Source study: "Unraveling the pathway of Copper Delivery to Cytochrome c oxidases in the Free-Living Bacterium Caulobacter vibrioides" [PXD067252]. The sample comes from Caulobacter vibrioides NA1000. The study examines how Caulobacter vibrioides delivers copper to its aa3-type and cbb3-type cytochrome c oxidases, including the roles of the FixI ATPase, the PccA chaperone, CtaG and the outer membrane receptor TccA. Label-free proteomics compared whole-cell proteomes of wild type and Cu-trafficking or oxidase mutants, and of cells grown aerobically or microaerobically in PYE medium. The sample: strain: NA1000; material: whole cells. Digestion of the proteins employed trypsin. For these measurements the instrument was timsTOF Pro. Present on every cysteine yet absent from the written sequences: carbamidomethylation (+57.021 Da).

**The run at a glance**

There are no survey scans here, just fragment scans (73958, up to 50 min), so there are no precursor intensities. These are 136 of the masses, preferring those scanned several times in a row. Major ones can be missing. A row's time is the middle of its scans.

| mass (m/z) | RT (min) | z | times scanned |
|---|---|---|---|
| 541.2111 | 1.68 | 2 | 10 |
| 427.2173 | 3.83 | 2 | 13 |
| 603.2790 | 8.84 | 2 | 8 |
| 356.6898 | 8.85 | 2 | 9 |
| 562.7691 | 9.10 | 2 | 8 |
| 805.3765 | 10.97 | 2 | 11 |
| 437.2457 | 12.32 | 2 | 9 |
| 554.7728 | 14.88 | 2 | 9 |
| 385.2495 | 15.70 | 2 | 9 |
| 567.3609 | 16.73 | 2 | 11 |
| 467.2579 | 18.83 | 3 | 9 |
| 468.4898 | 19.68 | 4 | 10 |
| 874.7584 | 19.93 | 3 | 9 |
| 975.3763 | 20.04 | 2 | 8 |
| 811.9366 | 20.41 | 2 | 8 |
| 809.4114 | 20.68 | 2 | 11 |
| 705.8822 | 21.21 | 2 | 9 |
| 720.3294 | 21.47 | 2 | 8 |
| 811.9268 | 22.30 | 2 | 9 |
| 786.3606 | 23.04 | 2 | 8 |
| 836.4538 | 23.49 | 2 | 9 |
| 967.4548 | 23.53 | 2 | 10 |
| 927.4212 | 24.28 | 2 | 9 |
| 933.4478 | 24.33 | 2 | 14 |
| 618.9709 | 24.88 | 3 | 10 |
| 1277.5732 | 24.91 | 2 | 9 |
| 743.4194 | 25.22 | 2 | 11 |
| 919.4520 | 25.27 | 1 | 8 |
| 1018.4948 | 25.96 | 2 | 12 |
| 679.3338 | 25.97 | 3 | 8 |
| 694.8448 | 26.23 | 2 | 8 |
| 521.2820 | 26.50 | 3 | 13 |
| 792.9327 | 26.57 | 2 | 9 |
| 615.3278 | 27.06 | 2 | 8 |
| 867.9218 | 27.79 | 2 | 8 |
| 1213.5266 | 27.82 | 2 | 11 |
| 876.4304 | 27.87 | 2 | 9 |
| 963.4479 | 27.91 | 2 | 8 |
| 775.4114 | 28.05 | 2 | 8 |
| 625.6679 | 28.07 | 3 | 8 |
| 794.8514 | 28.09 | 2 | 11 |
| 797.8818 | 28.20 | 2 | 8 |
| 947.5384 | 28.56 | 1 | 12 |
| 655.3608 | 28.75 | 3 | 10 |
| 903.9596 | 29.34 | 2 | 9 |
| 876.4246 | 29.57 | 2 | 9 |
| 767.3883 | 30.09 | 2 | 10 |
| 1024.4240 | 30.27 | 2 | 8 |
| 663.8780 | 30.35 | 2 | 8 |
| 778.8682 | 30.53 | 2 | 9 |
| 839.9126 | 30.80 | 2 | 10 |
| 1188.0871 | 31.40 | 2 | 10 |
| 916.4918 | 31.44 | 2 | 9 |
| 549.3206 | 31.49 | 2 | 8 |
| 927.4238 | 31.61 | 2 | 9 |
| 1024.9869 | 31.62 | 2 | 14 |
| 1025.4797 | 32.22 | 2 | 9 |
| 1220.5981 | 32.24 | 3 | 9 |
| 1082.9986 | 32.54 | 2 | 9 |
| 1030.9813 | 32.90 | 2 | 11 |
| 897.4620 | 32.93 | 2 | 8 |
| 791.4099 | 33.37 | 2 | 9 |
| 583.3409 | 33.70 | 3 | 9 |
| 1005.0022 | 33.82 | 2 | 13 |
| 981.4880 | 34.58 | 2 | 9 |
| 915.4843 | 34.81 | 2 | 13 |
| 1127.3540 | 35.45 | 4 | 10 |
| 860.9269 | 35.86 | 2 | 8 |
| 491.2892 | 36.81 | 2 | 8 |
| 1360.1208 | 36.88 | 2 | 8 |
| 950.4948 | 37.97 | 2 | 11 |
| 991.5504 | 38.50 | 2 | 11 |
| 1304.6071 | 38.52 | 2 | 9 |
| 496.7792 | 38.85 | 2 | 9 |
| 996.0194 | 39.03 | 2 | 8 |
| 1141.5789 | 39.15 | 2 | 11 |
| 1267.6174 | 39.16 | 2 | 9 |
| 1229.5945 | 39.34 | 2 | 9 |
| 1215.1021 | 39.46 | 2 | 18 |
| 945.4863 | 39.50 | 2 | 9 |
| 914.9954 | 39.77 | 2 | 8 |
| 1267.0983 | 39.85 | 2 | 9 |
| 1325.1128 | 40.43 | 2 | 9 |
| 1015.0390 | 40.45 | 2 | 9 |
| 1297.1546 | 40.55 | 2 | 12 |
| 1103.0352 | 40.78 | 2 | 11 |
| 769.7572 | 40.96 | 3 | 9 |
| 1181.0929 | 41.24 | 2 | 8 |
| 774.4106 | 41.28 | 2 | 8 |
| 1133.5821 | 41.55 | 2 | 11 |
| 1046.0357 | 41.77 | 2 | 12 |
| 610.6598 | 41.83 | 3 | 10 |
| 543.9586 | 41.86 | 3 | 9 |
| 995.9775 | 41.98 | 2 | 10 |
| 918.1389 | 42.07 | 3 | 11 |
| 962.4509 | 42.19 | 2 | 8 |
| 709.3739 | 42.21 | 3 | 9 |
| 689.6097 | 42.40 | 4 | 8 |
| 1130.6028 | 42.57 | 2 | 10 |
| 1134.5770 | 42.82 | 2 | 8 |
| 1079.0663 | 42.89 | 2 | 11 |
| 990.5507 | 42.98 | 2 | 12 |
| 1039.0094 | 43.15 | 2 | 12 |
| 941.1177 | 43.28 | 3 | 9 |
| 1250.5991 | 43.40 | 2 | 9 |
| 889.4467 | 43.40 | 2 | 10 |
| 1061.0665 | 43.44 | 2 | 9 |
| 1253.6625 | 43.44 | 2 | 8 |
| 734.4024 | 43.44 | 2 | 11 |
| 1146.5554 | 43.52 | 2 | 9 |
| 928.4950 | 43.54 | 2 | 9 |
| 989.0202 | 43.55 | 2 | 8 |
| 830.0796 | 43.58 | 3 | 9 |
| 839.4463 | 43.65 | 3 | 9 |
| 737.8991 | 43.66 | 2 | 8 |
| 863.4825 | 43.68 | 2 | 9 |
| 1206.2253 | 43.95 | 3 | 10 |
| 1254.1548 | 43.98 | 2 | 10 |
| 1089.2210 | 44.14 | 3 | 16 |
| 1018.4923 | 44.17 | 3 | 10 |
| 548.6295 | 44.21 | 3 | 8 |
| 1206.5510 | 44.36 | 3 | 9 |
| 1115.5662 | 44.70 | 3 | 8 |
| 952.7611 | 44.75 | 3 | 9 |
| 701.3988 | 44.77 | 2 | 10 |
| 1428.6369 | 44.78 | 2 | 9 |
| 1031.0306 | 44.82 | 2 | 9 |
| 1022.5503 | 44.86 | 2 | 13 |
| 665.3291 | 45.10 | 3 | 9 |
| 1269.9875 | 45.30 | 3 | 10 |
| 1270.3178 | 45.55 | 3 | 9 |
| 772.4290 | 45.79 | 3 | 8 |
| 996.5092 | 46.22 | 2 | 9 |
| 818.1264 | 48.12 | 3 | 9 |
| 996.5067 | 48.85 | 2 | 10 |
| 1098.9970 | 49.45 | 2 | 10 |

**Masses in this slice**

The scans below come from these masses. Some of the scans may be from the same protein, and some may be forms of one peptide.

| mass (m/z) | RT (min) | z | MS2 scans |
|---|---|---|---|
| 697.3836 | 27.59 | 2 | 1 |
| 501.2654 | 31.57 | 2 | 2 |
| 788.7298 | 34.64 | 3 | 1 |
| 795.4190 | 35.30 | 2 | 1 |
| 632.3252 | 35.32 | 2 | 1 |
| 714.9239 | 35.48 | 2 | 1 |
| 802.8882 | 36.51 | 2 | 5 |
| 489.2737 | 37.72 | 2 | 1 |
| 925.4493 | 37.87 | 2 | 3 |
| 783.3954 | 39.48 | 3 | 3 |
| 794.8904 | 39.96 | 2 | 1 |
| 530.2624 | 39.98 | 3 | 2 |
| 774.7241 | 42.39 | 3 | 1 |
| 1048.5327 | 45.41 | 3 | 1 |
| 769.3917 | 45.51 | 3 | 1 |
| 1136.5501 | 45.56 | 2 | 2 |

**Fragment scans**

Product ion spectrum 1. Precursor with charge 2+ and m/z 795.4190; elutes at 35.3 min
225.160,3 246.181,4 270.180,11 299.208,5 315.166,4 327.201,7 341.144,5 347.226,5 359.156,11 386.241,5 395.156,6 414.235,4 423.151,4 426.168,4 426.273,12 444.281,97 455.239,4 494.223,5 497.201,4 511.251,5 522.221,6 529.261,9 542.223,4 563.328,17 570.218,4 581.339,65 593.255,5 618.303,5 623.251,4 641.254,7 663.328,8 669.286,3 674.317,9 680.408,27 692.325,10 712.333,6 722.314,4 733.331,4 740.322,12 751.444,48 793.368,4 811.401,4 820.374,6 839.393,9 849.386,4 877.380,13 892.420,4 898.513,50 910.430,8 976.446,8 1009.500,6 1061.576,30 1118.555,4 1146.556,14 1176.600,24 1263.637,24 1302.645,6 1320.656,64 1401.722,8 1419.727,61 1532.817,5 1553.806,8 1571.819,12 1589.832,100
Likeliest peptide: GLVGSDYFAVHPTVK [confident, 99%]
Source protein: Aminopeptidase (CCNA_02933, A0A0H3CBT6)
Fragment matches: 246.181 y2, 270.180 b3, 299.208 a4, 327.201 b4, 347.226 y3, 359.156 internal-VGSD, 386.241 a5, 414.235 b5, 423.151 internal-GSDY, 426.168 internal-DYF, 426.273 y4-H2O, 444.281 y4, 455.239 internal-FAVH, 497.201 internal-DYFA, 511.251 b6-H2O, 529.261 b6, 563.328 y5-H2O, 581.339 y5, 674.317 b7-H2O, 680.408 y6, 692.325 b7, 751.444 y7, 811.401 a8, 839.393 b8, 892.420 b9-H2O, 898.513 y8, 910.430 b9, 1009.500 b10, 1061.576 y9, 1118.555 a11, 1146.556 b11, 1176.600 y10, 1263.637 y11, 1302.645 y12-H2O, 1320.656 y12, 1401.722 y13-H2O, 1419.727 y13, 1532.817 y14, 1589.832 p

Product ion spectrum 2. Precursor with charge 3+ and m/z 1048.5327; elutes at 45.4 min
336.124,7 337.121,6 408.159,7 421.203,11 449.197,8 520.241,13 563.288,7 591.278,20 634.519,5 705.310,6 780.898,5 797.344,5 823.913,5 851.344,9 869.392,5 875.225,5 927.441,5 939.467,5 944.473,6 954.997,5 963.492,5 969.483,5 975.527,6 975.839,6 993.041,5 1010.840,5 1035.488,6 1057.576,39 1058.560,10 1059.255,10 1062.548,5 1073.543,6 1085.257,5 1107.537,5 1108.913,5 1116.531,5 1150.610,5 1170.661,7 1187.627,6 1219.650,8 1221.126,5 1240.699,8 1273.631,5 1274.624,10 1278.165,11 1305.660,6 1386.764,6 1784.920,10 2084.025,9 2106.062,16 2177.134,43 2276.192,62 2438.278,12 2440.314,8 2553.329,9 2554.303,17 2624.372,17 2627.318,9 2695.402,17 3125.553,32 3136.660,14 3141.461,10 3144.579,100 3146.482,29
Likeliest peptide: GYDIAANYVAAQYALLGVKPAGDN[+0.9840]GSFLQR [doubtful, 35%]; or GYDIAANYVAAQYALLGVKPAGDNGSFLQR at M+1 [doubtful, 5%]; or something unlisted [tentative, 60%]
Source protein: Aminopeptidase (CCNA_02933, A0A0H3CBT6), if the peptide is right
Fragment matches, taking the likeliest candidate: 336.124 b3, 449.197 b4, 520.241 b5, 591.278 b6, 705.310 b7, 851.344 b8-NH3, 1273.631 y12-NH3, 2106.062 y20, 2177.134 y21, 2276.192 y22, 2553.329 y24, 2624.372 y25, 2695.402 y26

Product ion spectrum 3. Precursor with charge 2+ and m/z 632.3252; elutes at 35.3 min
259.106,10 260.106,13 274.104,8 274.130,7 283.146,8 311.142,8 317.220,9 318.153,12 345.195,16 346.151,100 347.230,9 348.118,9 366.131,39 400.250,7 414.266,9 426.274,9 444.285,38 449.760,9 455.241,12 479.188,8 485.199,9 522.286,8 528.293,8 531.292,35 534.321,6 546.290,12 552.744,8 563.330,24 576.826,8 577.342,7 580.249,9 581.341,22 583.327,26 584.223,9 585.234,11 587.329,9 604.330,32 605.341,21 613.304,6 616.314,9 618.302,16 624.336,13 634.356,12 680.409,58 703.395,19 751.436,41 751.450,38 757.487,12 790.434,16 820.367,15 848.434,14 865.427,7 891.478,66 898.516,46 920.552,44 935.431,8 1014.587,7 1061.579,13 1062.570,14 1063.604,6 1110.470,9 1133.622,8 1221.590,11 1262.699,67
Against scan 1, the neutral mass is about 326.19 Da lighter. The peaks in common include scan 1's y3, y4, y5, y6, y7, y8 and y9. Moved by the same mass: scan 1's b7 to 366.131 (b3 here), b11 to 820.367 (b7 here).
Likeliest peptide: SDYFAVHPTVK [confident, 99%]
Source protein: Aminopeptidase (CCNA_02933, A0A0H3CBT6)
Fragment matches: 347.230 y3, 348.118 b3-H2O, 366.131 b3, 426.274 y4-H2O, 444.285 y4, 449.760 y8(2+), 455.241 internal-FAVH, 522.286 y9-H2O(2+), 531.292 y9(2+), 563.330 y5-H2O, 581.341 y5, 680.409 y6, 751.450 y7, 820.367 b7, 898.516 y8, 1061.579 y9

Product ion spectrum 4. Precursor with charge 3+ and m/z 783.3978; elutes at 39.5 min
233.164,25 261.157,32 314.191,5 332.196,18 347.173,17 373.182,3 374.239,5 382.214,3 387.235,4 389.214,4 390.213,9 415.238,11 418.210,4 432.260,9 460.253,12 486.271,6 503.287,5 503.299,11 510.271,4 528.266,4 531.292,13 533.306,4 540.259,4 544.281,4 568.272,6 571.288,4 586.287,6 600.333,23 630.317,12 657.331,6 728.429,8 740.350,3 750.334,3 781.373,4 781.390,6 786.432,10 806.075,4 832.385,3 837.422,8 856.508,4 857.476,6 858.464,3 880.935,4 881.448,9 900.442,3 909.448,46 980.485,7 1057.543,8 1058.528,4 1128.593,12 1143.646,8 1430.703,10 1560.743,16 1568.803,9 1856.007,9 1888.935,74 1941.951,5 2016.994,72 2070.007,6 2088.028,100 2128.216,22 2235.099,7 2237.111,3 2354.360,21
Likeliest peptide: LFAGAAGSLETAMAEAEKPEGAVK [confident, 99%]
Source protein: Aminopeptidase (CCNA_02933, A0A0H3CBT6)
Fragment matches: 233.164 a2, 261.157 b2, 314.191 b3-H2O, 332.196 b3, 347.173 internal-FAGA, 374.239 y4, 389.214 b4, 432.260 a5, 460.253 b5, 503.287 y5, 503.299 a6, 531.292 b6, 600.333 y6, 630.317 y12(2+), 657.331 b8-H2O, 728.429 y7, 837.422 y16(2+), 857.476 y8, 880.935 y17(2+), 900.442 y18-H2O(2+), 909.448 y18(2+), 980.485 y20(2+), 1057.543 y10, 1128.593 y11, 1560.743 y15, 1888.935 y19, 1941.951 y20-H2O, 2016.994 y21, 2070.007 y22-H2O, 2088.028 y22, 2235.099 y23

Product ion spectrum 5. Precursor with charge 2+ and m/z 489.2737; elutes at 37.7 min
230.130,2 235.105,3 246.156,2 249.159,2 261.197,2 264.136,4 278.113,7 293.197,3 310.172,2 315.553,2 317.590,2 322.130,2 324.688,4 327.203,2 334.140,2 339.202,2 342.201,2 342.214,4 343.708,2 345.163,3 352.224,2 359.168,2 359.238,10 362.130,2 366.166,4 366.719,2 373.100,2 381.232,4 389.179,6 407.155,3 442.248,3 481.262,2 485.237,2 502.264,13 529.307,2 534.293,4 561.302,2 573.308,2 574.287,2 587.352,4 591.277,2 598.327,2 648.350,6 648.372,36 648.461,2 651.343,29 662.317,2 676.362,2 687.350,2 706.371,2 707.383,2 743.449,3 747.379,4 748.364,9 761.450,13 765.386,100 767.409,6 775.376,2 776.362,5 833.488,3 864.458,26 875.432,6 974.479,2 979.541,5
Likeliest peptide: LVNYEIAR [confident, 99%]
Source protein: Aminopeptidase (CCNA_02933, A0A0H3CBT6)
Fragment matches: 246.156 y2, 278.113 internal-NY, 310.172 b3-NH3, 327.203 b3, 342.214 y3-NH3, 359.238 y3, 407.155 internal-NYE, 651.343 y5, 747.379 y6-H2O, 748.364 y6-NH3, 765.386 y6, 864.458 y7

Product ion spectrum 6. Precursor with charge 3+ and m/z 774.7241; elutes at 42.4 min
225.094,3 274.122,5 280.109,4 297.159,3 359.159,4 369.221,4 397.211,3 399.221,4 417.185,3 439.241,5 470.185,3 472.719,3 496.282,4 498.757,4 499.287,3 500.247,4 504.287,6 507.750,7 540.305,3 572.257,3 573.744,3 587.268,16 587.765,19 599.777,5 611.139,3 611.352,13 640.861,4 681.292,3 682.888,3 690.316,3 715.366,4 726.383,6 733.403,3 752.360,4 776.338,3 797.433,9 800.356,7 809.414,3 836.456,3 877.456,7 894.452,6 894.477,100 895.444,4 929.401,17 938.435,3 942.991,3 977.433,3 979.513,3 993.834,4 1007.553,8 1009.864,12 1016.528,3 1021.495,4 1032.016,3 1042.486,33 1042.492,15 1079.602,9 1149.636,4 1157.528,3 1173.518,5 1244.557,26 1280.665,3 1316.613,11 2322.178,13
Likeliest peptide: VPQM[+15.9949]AGAEEIMAALPADLVHSR [fairly confident, 90%]
Source protein: Hydroxymethylglutaryl-CoA lyase (CCNA_00500, A0A0H3C5J6)
Fragment matches: 274.122 internal-MAA, 399.221 y7(2+), 504.287 y9(2+), 611.352 y5, 726.383 y6, 797.433 y7, 800.356 b8, 877.456 y8-NH3, 894.477 y8, 929.401 b9, 1007.553 y9, 1042.486 b10, 1149.636 y11, 1173.518 b11, 1244.557 b12, 1280.665 y12

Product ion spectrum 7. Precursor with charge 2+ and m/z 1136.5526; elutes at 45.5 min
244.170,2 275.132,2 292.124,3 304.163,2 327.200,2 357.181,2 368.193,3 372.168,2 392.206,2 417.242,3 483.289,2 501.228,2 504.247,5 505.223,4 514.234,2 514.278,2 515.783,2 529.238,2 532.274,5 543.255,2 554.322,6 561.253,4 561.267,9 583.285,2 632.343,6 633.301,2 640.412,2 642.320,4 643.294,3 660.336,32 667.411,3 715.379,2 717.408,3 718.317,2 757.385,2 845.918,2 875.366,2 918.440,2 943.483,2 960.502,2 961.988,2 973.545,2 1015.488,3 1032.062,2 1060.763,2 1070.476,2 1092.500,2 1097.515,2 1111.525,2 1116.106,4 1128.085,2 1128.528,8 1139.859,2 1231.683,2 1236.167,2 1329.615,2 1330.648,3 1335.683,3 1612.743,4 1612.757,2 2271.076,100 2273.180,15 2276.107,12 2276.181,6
Likeliest peptide: unidentified

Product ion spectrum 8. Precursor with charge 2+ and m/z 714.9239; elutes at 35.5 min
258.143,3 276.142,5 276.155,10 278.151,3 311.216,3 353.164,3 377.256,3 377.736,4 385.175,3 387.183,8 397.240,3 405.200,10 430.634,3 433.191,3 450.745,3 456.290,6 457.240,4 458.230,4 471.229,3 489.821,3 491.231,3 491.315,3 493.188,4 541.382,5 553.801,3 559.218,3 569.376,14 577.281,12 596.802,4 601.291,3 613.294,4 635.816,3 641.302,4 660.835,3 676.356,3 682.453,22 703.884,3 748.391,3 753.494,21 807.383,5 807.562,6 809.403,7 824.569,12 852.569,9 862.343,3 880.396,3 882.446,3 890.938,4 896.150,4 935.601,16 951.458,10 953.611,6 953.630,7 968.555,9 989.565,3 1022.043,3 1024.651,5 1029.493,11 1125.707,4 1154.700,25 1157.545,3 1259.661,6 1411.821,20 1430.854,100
Likeliest peptide: RSIVLLAVTAEEK [confident, 99%]
Source protein: Aminopeptidase (CCNA_02933, A0A0H3CBT6)
Fragment matches: 258.143 y2-H2O, 276.155 y2, 377.256 b7(2+), 387.183 y3-H2O, 405.200 y3, 456.290 b4, 458.230 y4-H2O, 541.382 a5, 569.376 b5, 577.281 y5, 676.356 y6, 682.453 b6, 753.494 b7, 824.569 a8, 852.569 b8, 935.601 b9-H2O, 953.611 b9, 1024.651 b10

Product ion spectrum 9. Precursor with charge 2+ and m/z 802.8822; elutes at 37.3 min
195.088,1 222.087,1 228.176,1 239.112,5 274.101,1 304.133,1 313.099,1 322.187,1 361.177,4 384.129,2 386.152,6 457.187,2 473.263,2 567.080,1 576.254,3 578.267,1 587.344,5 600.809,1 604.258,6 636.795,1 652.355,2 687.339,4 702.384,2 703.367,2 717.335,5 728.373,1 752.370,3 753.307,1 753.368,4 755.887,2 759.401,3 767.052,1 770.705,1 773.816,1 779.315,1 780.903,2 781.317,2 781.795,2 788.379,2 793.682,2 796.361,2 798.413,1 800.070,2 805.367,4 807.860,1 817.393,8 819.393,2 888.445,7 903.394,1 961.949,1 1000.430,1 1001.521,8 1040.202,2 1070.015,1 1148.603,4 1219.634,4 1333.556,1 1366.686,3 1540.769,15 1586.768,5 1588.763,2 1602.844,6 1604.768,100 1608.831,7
Likeliest peptide: THM[+15.9949]AFLADDLLEGR [fairly confident, 90%]
Source protein: Aminopeptidase (CCNA_02933, A0A0H3CBT6)
Fragment matches: 239.112 b2, 361.177 y3, 386.152 b3, 457.187 b4, 587.344 y5, 604.258 b5, 702.384 y6, 717.335 b6, 752.370 y13(2+), 788.379 b7, 817.393 y7, 888.445 y8, 903.394 b8, 1000.430 b9-H2O, 1001.521 y9, 1148.603 y10, 1219.634 y11, 1366.686 y12, 1604.768 p

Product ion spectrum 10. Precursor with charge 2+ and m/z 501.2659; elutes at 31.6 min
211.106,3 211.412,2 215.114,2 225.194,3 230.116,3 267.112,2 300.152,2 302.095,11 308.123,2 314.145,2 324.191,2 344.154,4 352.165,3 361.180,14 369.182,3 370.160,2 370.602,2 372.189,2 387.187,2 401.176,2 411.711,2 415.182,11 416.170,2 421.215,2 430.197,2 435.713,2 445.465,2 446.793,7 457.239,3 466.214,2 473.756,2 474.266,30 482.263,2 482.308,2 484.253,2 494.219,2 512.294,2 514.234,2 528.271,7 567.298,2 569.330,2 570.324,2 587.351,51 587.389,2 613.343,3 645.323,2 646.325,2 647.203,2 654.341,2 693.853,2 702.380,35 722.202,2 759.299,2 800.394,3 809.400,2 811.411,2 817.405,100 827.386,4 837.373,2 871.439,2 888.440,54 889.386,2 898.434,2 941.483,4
Against scan 9, the neutral mass is about 603.23 Da lighter. The peaks in common include scan 9's y3, y5, y6, y7 and y8. Moved by the same mass: scan 9's b8 to 300.152 (b3 here).
Likeliest peptide: LADDLLEGR [confident, 99%]
Source protein: Aminopeptidase (CCNA_02933, A0A0H3CBT6)
Fragment matches: 215.114 y2-NH3, 300.152 b3, 344.154 y3-NH3, 361.180 y3, 387.187 a4, 415.182 b4, 457.239 y4-NH3, 474.266 y4, 528.271 b5, 570.324 y5-NH3, 587.351 y5, 702.380 y6, 809.400 b8-H2O, 817.405 y7, 888.440 y8

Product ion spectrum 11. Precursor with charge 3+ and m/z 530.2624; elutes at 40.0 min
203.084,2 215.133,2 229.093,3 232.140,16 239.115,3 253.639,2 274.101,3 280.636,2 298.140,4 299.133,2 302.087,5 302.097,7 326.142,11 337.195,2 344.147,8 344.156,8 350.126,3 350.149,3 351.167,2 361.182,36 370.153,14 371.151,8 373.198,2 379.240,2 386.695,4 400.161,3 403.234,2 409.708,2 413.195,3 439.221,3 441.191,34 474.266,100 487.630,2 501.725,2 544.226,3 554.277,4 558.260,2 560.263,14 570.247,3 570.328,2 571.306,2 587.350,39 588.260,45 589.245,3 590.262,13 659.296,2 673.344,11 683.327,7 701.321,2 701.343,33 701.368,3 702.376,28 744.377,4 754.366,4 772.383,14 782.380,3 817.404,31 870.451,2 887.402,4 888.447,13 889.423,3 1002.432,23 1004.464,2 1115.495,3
Against scan 9, this peptide measures about 15.98 Da lighter. Shared peaks include that scan's b2, y3, y5, y6, y7 and y8. Shifted by that mass: scan 9's b4 to 441.191, b5 to 588.260, b6 to 701.343, b7 to 772.383, b8 to 887.402.
Likeliest peptide: THMAFLADDLLEGR [confident, 99%]
Source protein: Aminopeptidase (CCNA_02933, A0A0H3CBT6)
Fragment matches: 203.084 internal-MA, 232.140 y2, 239.115 b2, 302.097 internal-ADD, 344.147 internal-DDL, 344.156 y3-NH3, 361.182 y3, 370.153 b3, 386.695 b7(2+), 403.234 internal-AFLA, 413.195 a4, 441.191 b4, 474.266 y4, 501.725 b9(2+), 558.260 b10(2+), 560.263 a5, 570.247 b5-H2O, 570.328 y5-NH3, 587.350 y5, 588.260 b5, 673.344 a6, 683.327 b6-H2O, 701.343 b6, 702.376 y6, 744.377 y13(2+), 754.366 b7-H2O, 772.383 b7, 817.404 y7, 887.402 b8, 888.447 y8, 1002.432 b9

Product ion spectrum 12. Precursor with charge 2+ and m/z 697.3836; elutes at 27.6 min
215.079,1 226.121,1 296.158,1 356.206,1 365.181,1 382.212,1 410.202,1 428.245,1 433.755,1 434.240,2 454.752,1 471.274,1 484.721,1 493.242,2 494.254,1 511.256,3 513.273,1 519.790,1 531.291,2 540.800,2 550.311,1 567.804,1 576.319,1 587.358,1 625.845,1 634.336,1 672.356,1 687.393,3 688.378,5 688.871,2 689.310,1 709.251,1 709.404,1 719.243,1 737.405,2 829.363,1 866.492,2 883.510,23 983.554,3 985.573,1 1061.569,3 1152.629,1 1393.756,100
Likeliest peptide: no confident match

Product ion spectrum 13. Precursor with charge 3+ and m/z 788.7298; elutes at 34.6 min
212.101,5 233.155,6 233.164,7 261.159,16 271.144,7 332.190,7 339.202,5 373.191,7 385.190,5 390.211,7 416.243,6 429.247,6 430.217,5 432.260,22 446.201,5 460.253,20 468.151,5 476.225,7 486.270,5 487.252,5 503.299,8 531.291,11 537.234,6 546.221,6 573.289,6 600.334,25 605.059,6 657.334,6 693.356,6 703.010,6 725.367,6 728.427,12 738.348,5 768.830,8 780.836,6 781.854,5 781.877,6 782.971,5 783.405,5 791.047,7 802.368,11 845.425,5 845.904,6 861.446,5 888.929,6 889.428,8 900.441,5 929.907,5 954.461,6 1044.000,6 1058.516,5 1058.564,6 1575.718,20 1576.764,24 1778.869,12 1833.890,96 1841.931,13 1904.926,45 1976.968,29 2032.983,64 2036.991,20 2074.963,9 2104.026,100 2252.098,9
Relative to scan 4, the neutral mass is about 16.00 Da heavier. The peaks in common include that scan's b2, b5, b6, y6 and y7. Shifted by that mass, divided by the ion's charge: scan 4's y15 to 1576.764, y16(2+) to 845.425, y17(2+) to 888.929, y19 to 1904.926, y21 to 2032.983.
Likeliest peptide: LFAGAAGSLETAM[+15.9949]AEAEKPEGAVK [fairly confident, 90%]
Source protein: Aminopeptidase (CCNA_02933, A0A0H3CBT6)
Fragment matches: 233.164 a2, 261.159 b2, 429.247 y8(2+), 432.260 a5, 460.253 b5, 503.299 a6, 531.291 b6, 600.334 y6, 657.334 b8-H2O, 728.427 y7, 845.425 y16(2+), 888.929 y17(2+), 889.428 y17(2+) M+1, 1044.000 y22-NH3(2+), 1576.764 y15, 1833.890 y18, 1904.926 y19, 2032.983 y21, 2104.026 y22

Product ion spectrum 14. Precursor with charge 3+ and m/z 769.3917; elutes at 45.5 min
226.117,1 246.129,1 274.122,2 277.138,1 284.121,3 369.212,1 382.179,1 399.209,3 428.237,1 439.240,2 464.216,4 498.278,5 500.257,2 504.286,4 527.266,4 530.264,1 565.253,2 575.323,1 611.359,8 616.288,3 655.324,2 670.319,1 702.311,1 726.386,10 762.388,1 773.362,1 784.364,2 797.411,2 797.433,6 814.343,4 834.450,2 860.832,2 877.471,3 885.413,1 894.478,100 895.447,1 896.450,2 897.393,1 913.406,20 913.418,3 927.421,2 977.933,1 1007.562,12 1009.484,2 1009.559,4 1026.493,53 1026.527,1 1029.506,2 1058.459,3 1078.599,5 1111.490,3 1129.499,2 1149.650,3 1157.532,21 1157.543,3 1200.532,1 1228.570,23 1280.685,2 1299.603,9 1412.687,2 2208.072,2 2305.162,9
Against scan 6, the neutral mass is about 16.00 Da lighter. Recurring here: scan 6's y5, y6, y7, y8, y9, y9(2+), y11 and y12. Shifted by that mass: scan 6's b8 to 784.364, b9 to 913.406, b10 to 1026.493, b11 to 1157.532, b12 to 1228.570.
Likeliest peptide: VPQMAGAEEIMAALPADLVHSR [fairly confident, 95%]
Source protein: Hydroxymethylglutaryl-CoA lyase (CCNA_00500, A0A0H3C5J6)
Fragment matches: 226.117 internal-PQ, 274.122 internal-MAA, 382.179 y3-NH3, 399.209 y3, 498.278 y4, 504.286 y9(2+), 527.266 b5, 575.323 y11(2+), 611.359 y5, 655.324 b7, 726.386 y6, 784.364 b8, 797.433 y7, 885.413 a9, 894.478 y8, 913.406 b9, 1007.562 y9, 1026.493 b10, 1078.599 y10, 1149.650 y11, 1157.532 b11, 1228.570 b12, 1280.685 y12, 1299.603 b13, 1412.687 b14

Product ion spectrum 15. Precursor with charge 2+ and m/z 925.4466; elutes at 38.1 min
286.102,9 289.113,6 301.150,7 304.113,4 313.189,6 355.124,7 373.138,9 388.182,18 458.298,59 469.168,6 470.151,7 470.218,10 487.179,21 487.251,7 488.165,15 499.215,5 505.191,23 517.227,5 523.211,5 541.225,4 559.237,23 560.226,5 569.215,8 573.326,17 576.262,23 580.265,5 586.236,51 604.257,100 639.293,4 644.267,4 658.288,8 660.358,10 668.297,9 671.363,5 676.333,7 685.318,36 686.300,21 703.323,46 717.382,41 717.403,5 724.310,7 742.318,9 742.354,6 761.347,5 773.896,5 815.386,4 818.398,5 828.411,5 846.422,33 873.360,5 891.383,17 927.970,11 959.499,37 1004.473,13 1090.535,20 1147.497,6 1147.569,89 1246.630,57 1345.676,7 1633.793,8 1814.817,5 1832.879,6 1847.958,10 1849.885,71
Likeliest peptide: SESSNVVGMIEGSDPTLK [confident, 99%]
Source protein: Aminopeptidase (CCNA_02933, A0A0H3CBT6)
Fragment matches: 286.102 b3-H2O, 289.113 internal-SSN, 301.150 internal-SNV, 304.113 b3, 313.189 internal-NVV, 373.138 b4-H2O, 388.182 internal-SSNV, 458.298 y4, 487.179 b5-H2O, 488.165 b5-NH3, 505.191 b5, 573.326 y5, 576.262 a6, 586.236 b6-H2O, 604.257 b6, 660.358 y6, 685.318 b7-H2O, 686.300 b7-NH3, 703.323 b7, 717.382 y7, 773.896 y15(2+), 828.411 y8-H2O, 846.422 y8, 873.360 b9-H2O, 891.383 b9, 959.499 y9, 1004.473 b10, 1090.535 y10, 1147.569 y11, 1246.630 y12, 1633.793 y16, 1849.885 p

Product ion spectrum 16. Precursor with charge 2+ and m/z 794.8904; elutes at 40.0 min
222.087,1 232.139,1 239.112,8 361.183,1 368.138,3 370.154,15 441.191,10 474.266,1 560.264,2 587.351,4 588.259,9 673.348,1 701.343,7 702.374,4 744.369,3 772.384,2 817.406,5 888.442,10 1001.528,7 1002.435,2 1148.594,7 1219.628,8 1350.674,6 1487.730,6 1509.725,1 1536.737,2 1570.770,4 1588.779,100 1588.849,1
The same neutral mass as scan 11, at another charge and at about the same time. The peaks in common include scan 11's y2, y3, y4, y5, y6, y7, y8 and y13(2+).
Likeliest peptide: THMAFLADDLLEGR [confident, 99%]
Source protein: Aminopeptidase (CCNA_02933, A0A0H3CBT6)
Fragment matches: 232.139 y2, 239.112 b2, 361.183 y3, 370.154 b3, 441.191 b4, 474.266 y4, 560.264 a5, 587.351 y5, 588.259 b5, 673.348 a6, 701.343 b6, 702.374 y6, 744.369 y13(2+), 772.384 b7, 817.406 y7, 888.442 y8, 1001.528 y9, 1002.435 b9, 1148.594 y10, 1219.628 y11, 1350.674 y12, 1487.730 y13, 1588.779 p

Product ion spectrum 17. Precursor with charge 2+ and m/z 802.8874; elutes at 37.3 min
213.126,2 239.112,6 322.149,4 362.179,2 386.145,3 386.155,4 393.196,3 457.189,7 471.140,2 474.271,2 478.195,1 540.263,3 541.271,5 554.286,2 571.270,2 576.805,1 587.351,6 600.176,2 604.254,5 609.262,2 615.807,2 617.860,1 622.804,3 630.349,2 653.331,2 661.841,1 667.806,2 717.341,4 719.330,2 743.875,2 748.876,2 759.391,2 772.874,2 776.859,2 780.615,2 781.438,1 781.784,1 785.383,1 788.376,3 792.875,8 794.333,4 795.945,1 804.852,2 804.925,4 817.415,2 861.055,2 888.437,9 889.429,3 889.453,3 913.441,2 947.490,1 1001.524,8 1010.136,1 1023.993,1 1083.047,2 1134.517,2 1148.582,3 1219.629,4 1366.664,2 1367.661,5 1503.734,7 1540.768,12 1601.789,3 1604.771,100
The same precursor as scan 9 and at about the same time. The peaks in common include that scan's b6, b7, y5, y8, y9, y10, y11 and y12.
Likeliest peptide: THM[+15.9949]AFLADDLLEGR [confident, 99%]
Source protein: Aminopeptidase (CCNA_02933, A0A0H3CBT6)
Fragment matches: 239.112 b2, 322.149 b3-CH4SO, 386.145 b3, 457.189 b4, 474.271 y4, 587.351 y5, 604.254 b5, 622.804 b11(2+), 717.341 b6, 788.376 b7, 817.415 y7, 888.437 y8, 1001.524 y9, 1148.582 y10, 1219.629 y11, 1366.664 y12, 1503.734 y13, 1604.771 p

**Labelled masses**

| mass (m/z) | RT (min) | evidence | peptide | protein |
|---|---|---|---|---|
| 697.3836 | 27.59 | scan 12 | unknown | - |
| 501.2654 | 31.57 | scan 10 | LADDLLEGR | Aminopeptidase (A0A0H3CBT6) |
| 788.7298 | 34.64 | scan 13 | LFAGAAGSLETAM[+15.9949]AEAEKPEGAVK | Aminopeptidase (A0A0H3CBT6) |
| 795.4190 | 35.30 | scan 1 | GLVGSDYFAVHPTVK | Aminopeptidase (A0A0H3CBT6) |
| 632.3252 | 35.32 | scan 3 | SDYFAVHPTVK | Aminopeptidase (A0A0H3CBT6) |
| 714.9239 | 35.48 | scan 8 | RSIVLLAVTAEEK | Aminopeptidase (A0A0H3CBT6) |
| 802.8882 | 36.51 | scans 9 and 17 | THM[+15.9949]AFLADDLLEGR | Aminopeptidase (A0A0H3CBT6) |
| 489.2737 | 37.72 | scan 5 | LVNYEIAR | Aminopeptidase (A0A0H3CBT6) |
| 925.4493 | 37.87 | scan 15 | SESSNVVGMIEGSDPTLK | Aminopeptidase (A0A0H3CBT6) |
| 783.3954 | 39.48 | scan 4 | LFAGAAGSLETAMAEAEKPEGAVK | Aminopeptidase (A0A0H3CBT6) |
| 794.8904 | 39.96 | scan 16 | THMAFLADDLLEGR | Aminopeptidase (A0A0H3CBT6) |
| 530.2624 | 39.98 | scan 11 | THMAFLADDLLEGR | Aminopeptidase (A0A0H3CBT6) |
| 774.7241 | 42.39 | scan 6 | VPQM[+15.9949]AGAEEIMAALPADLVHSR | Hydroxymethylglutaryl-CoA lyase (A0A0H3C5J6) |
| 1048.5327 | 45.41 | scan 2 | GYDIAANYVAAQYALLGVKPAGDN[+0.9840]GSFLQR (only a guess) | Aminopeptidase (A0A0H3CBT6), if the peptide is right |
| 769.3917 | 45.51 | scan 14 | VPQMAGAEEIMAALPADLVHSR | Hydroxymethylglutaryl-CoA lyase (A0A0H3C5J6) |
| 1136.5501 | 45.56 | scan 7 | unknown | - |

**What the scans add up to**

- Scans 1, 3, 4, 5, 8, 9, 10, 11, 13, 15, 16 and 17: 8 peptides of Aminopeptidase (CCNA_02933, A0A0H3CBT6). These scans cover residues 58-71, 274-297, 316-333, 389-416 and 533-540 of its 571 residues. Scan 2 may belong here too.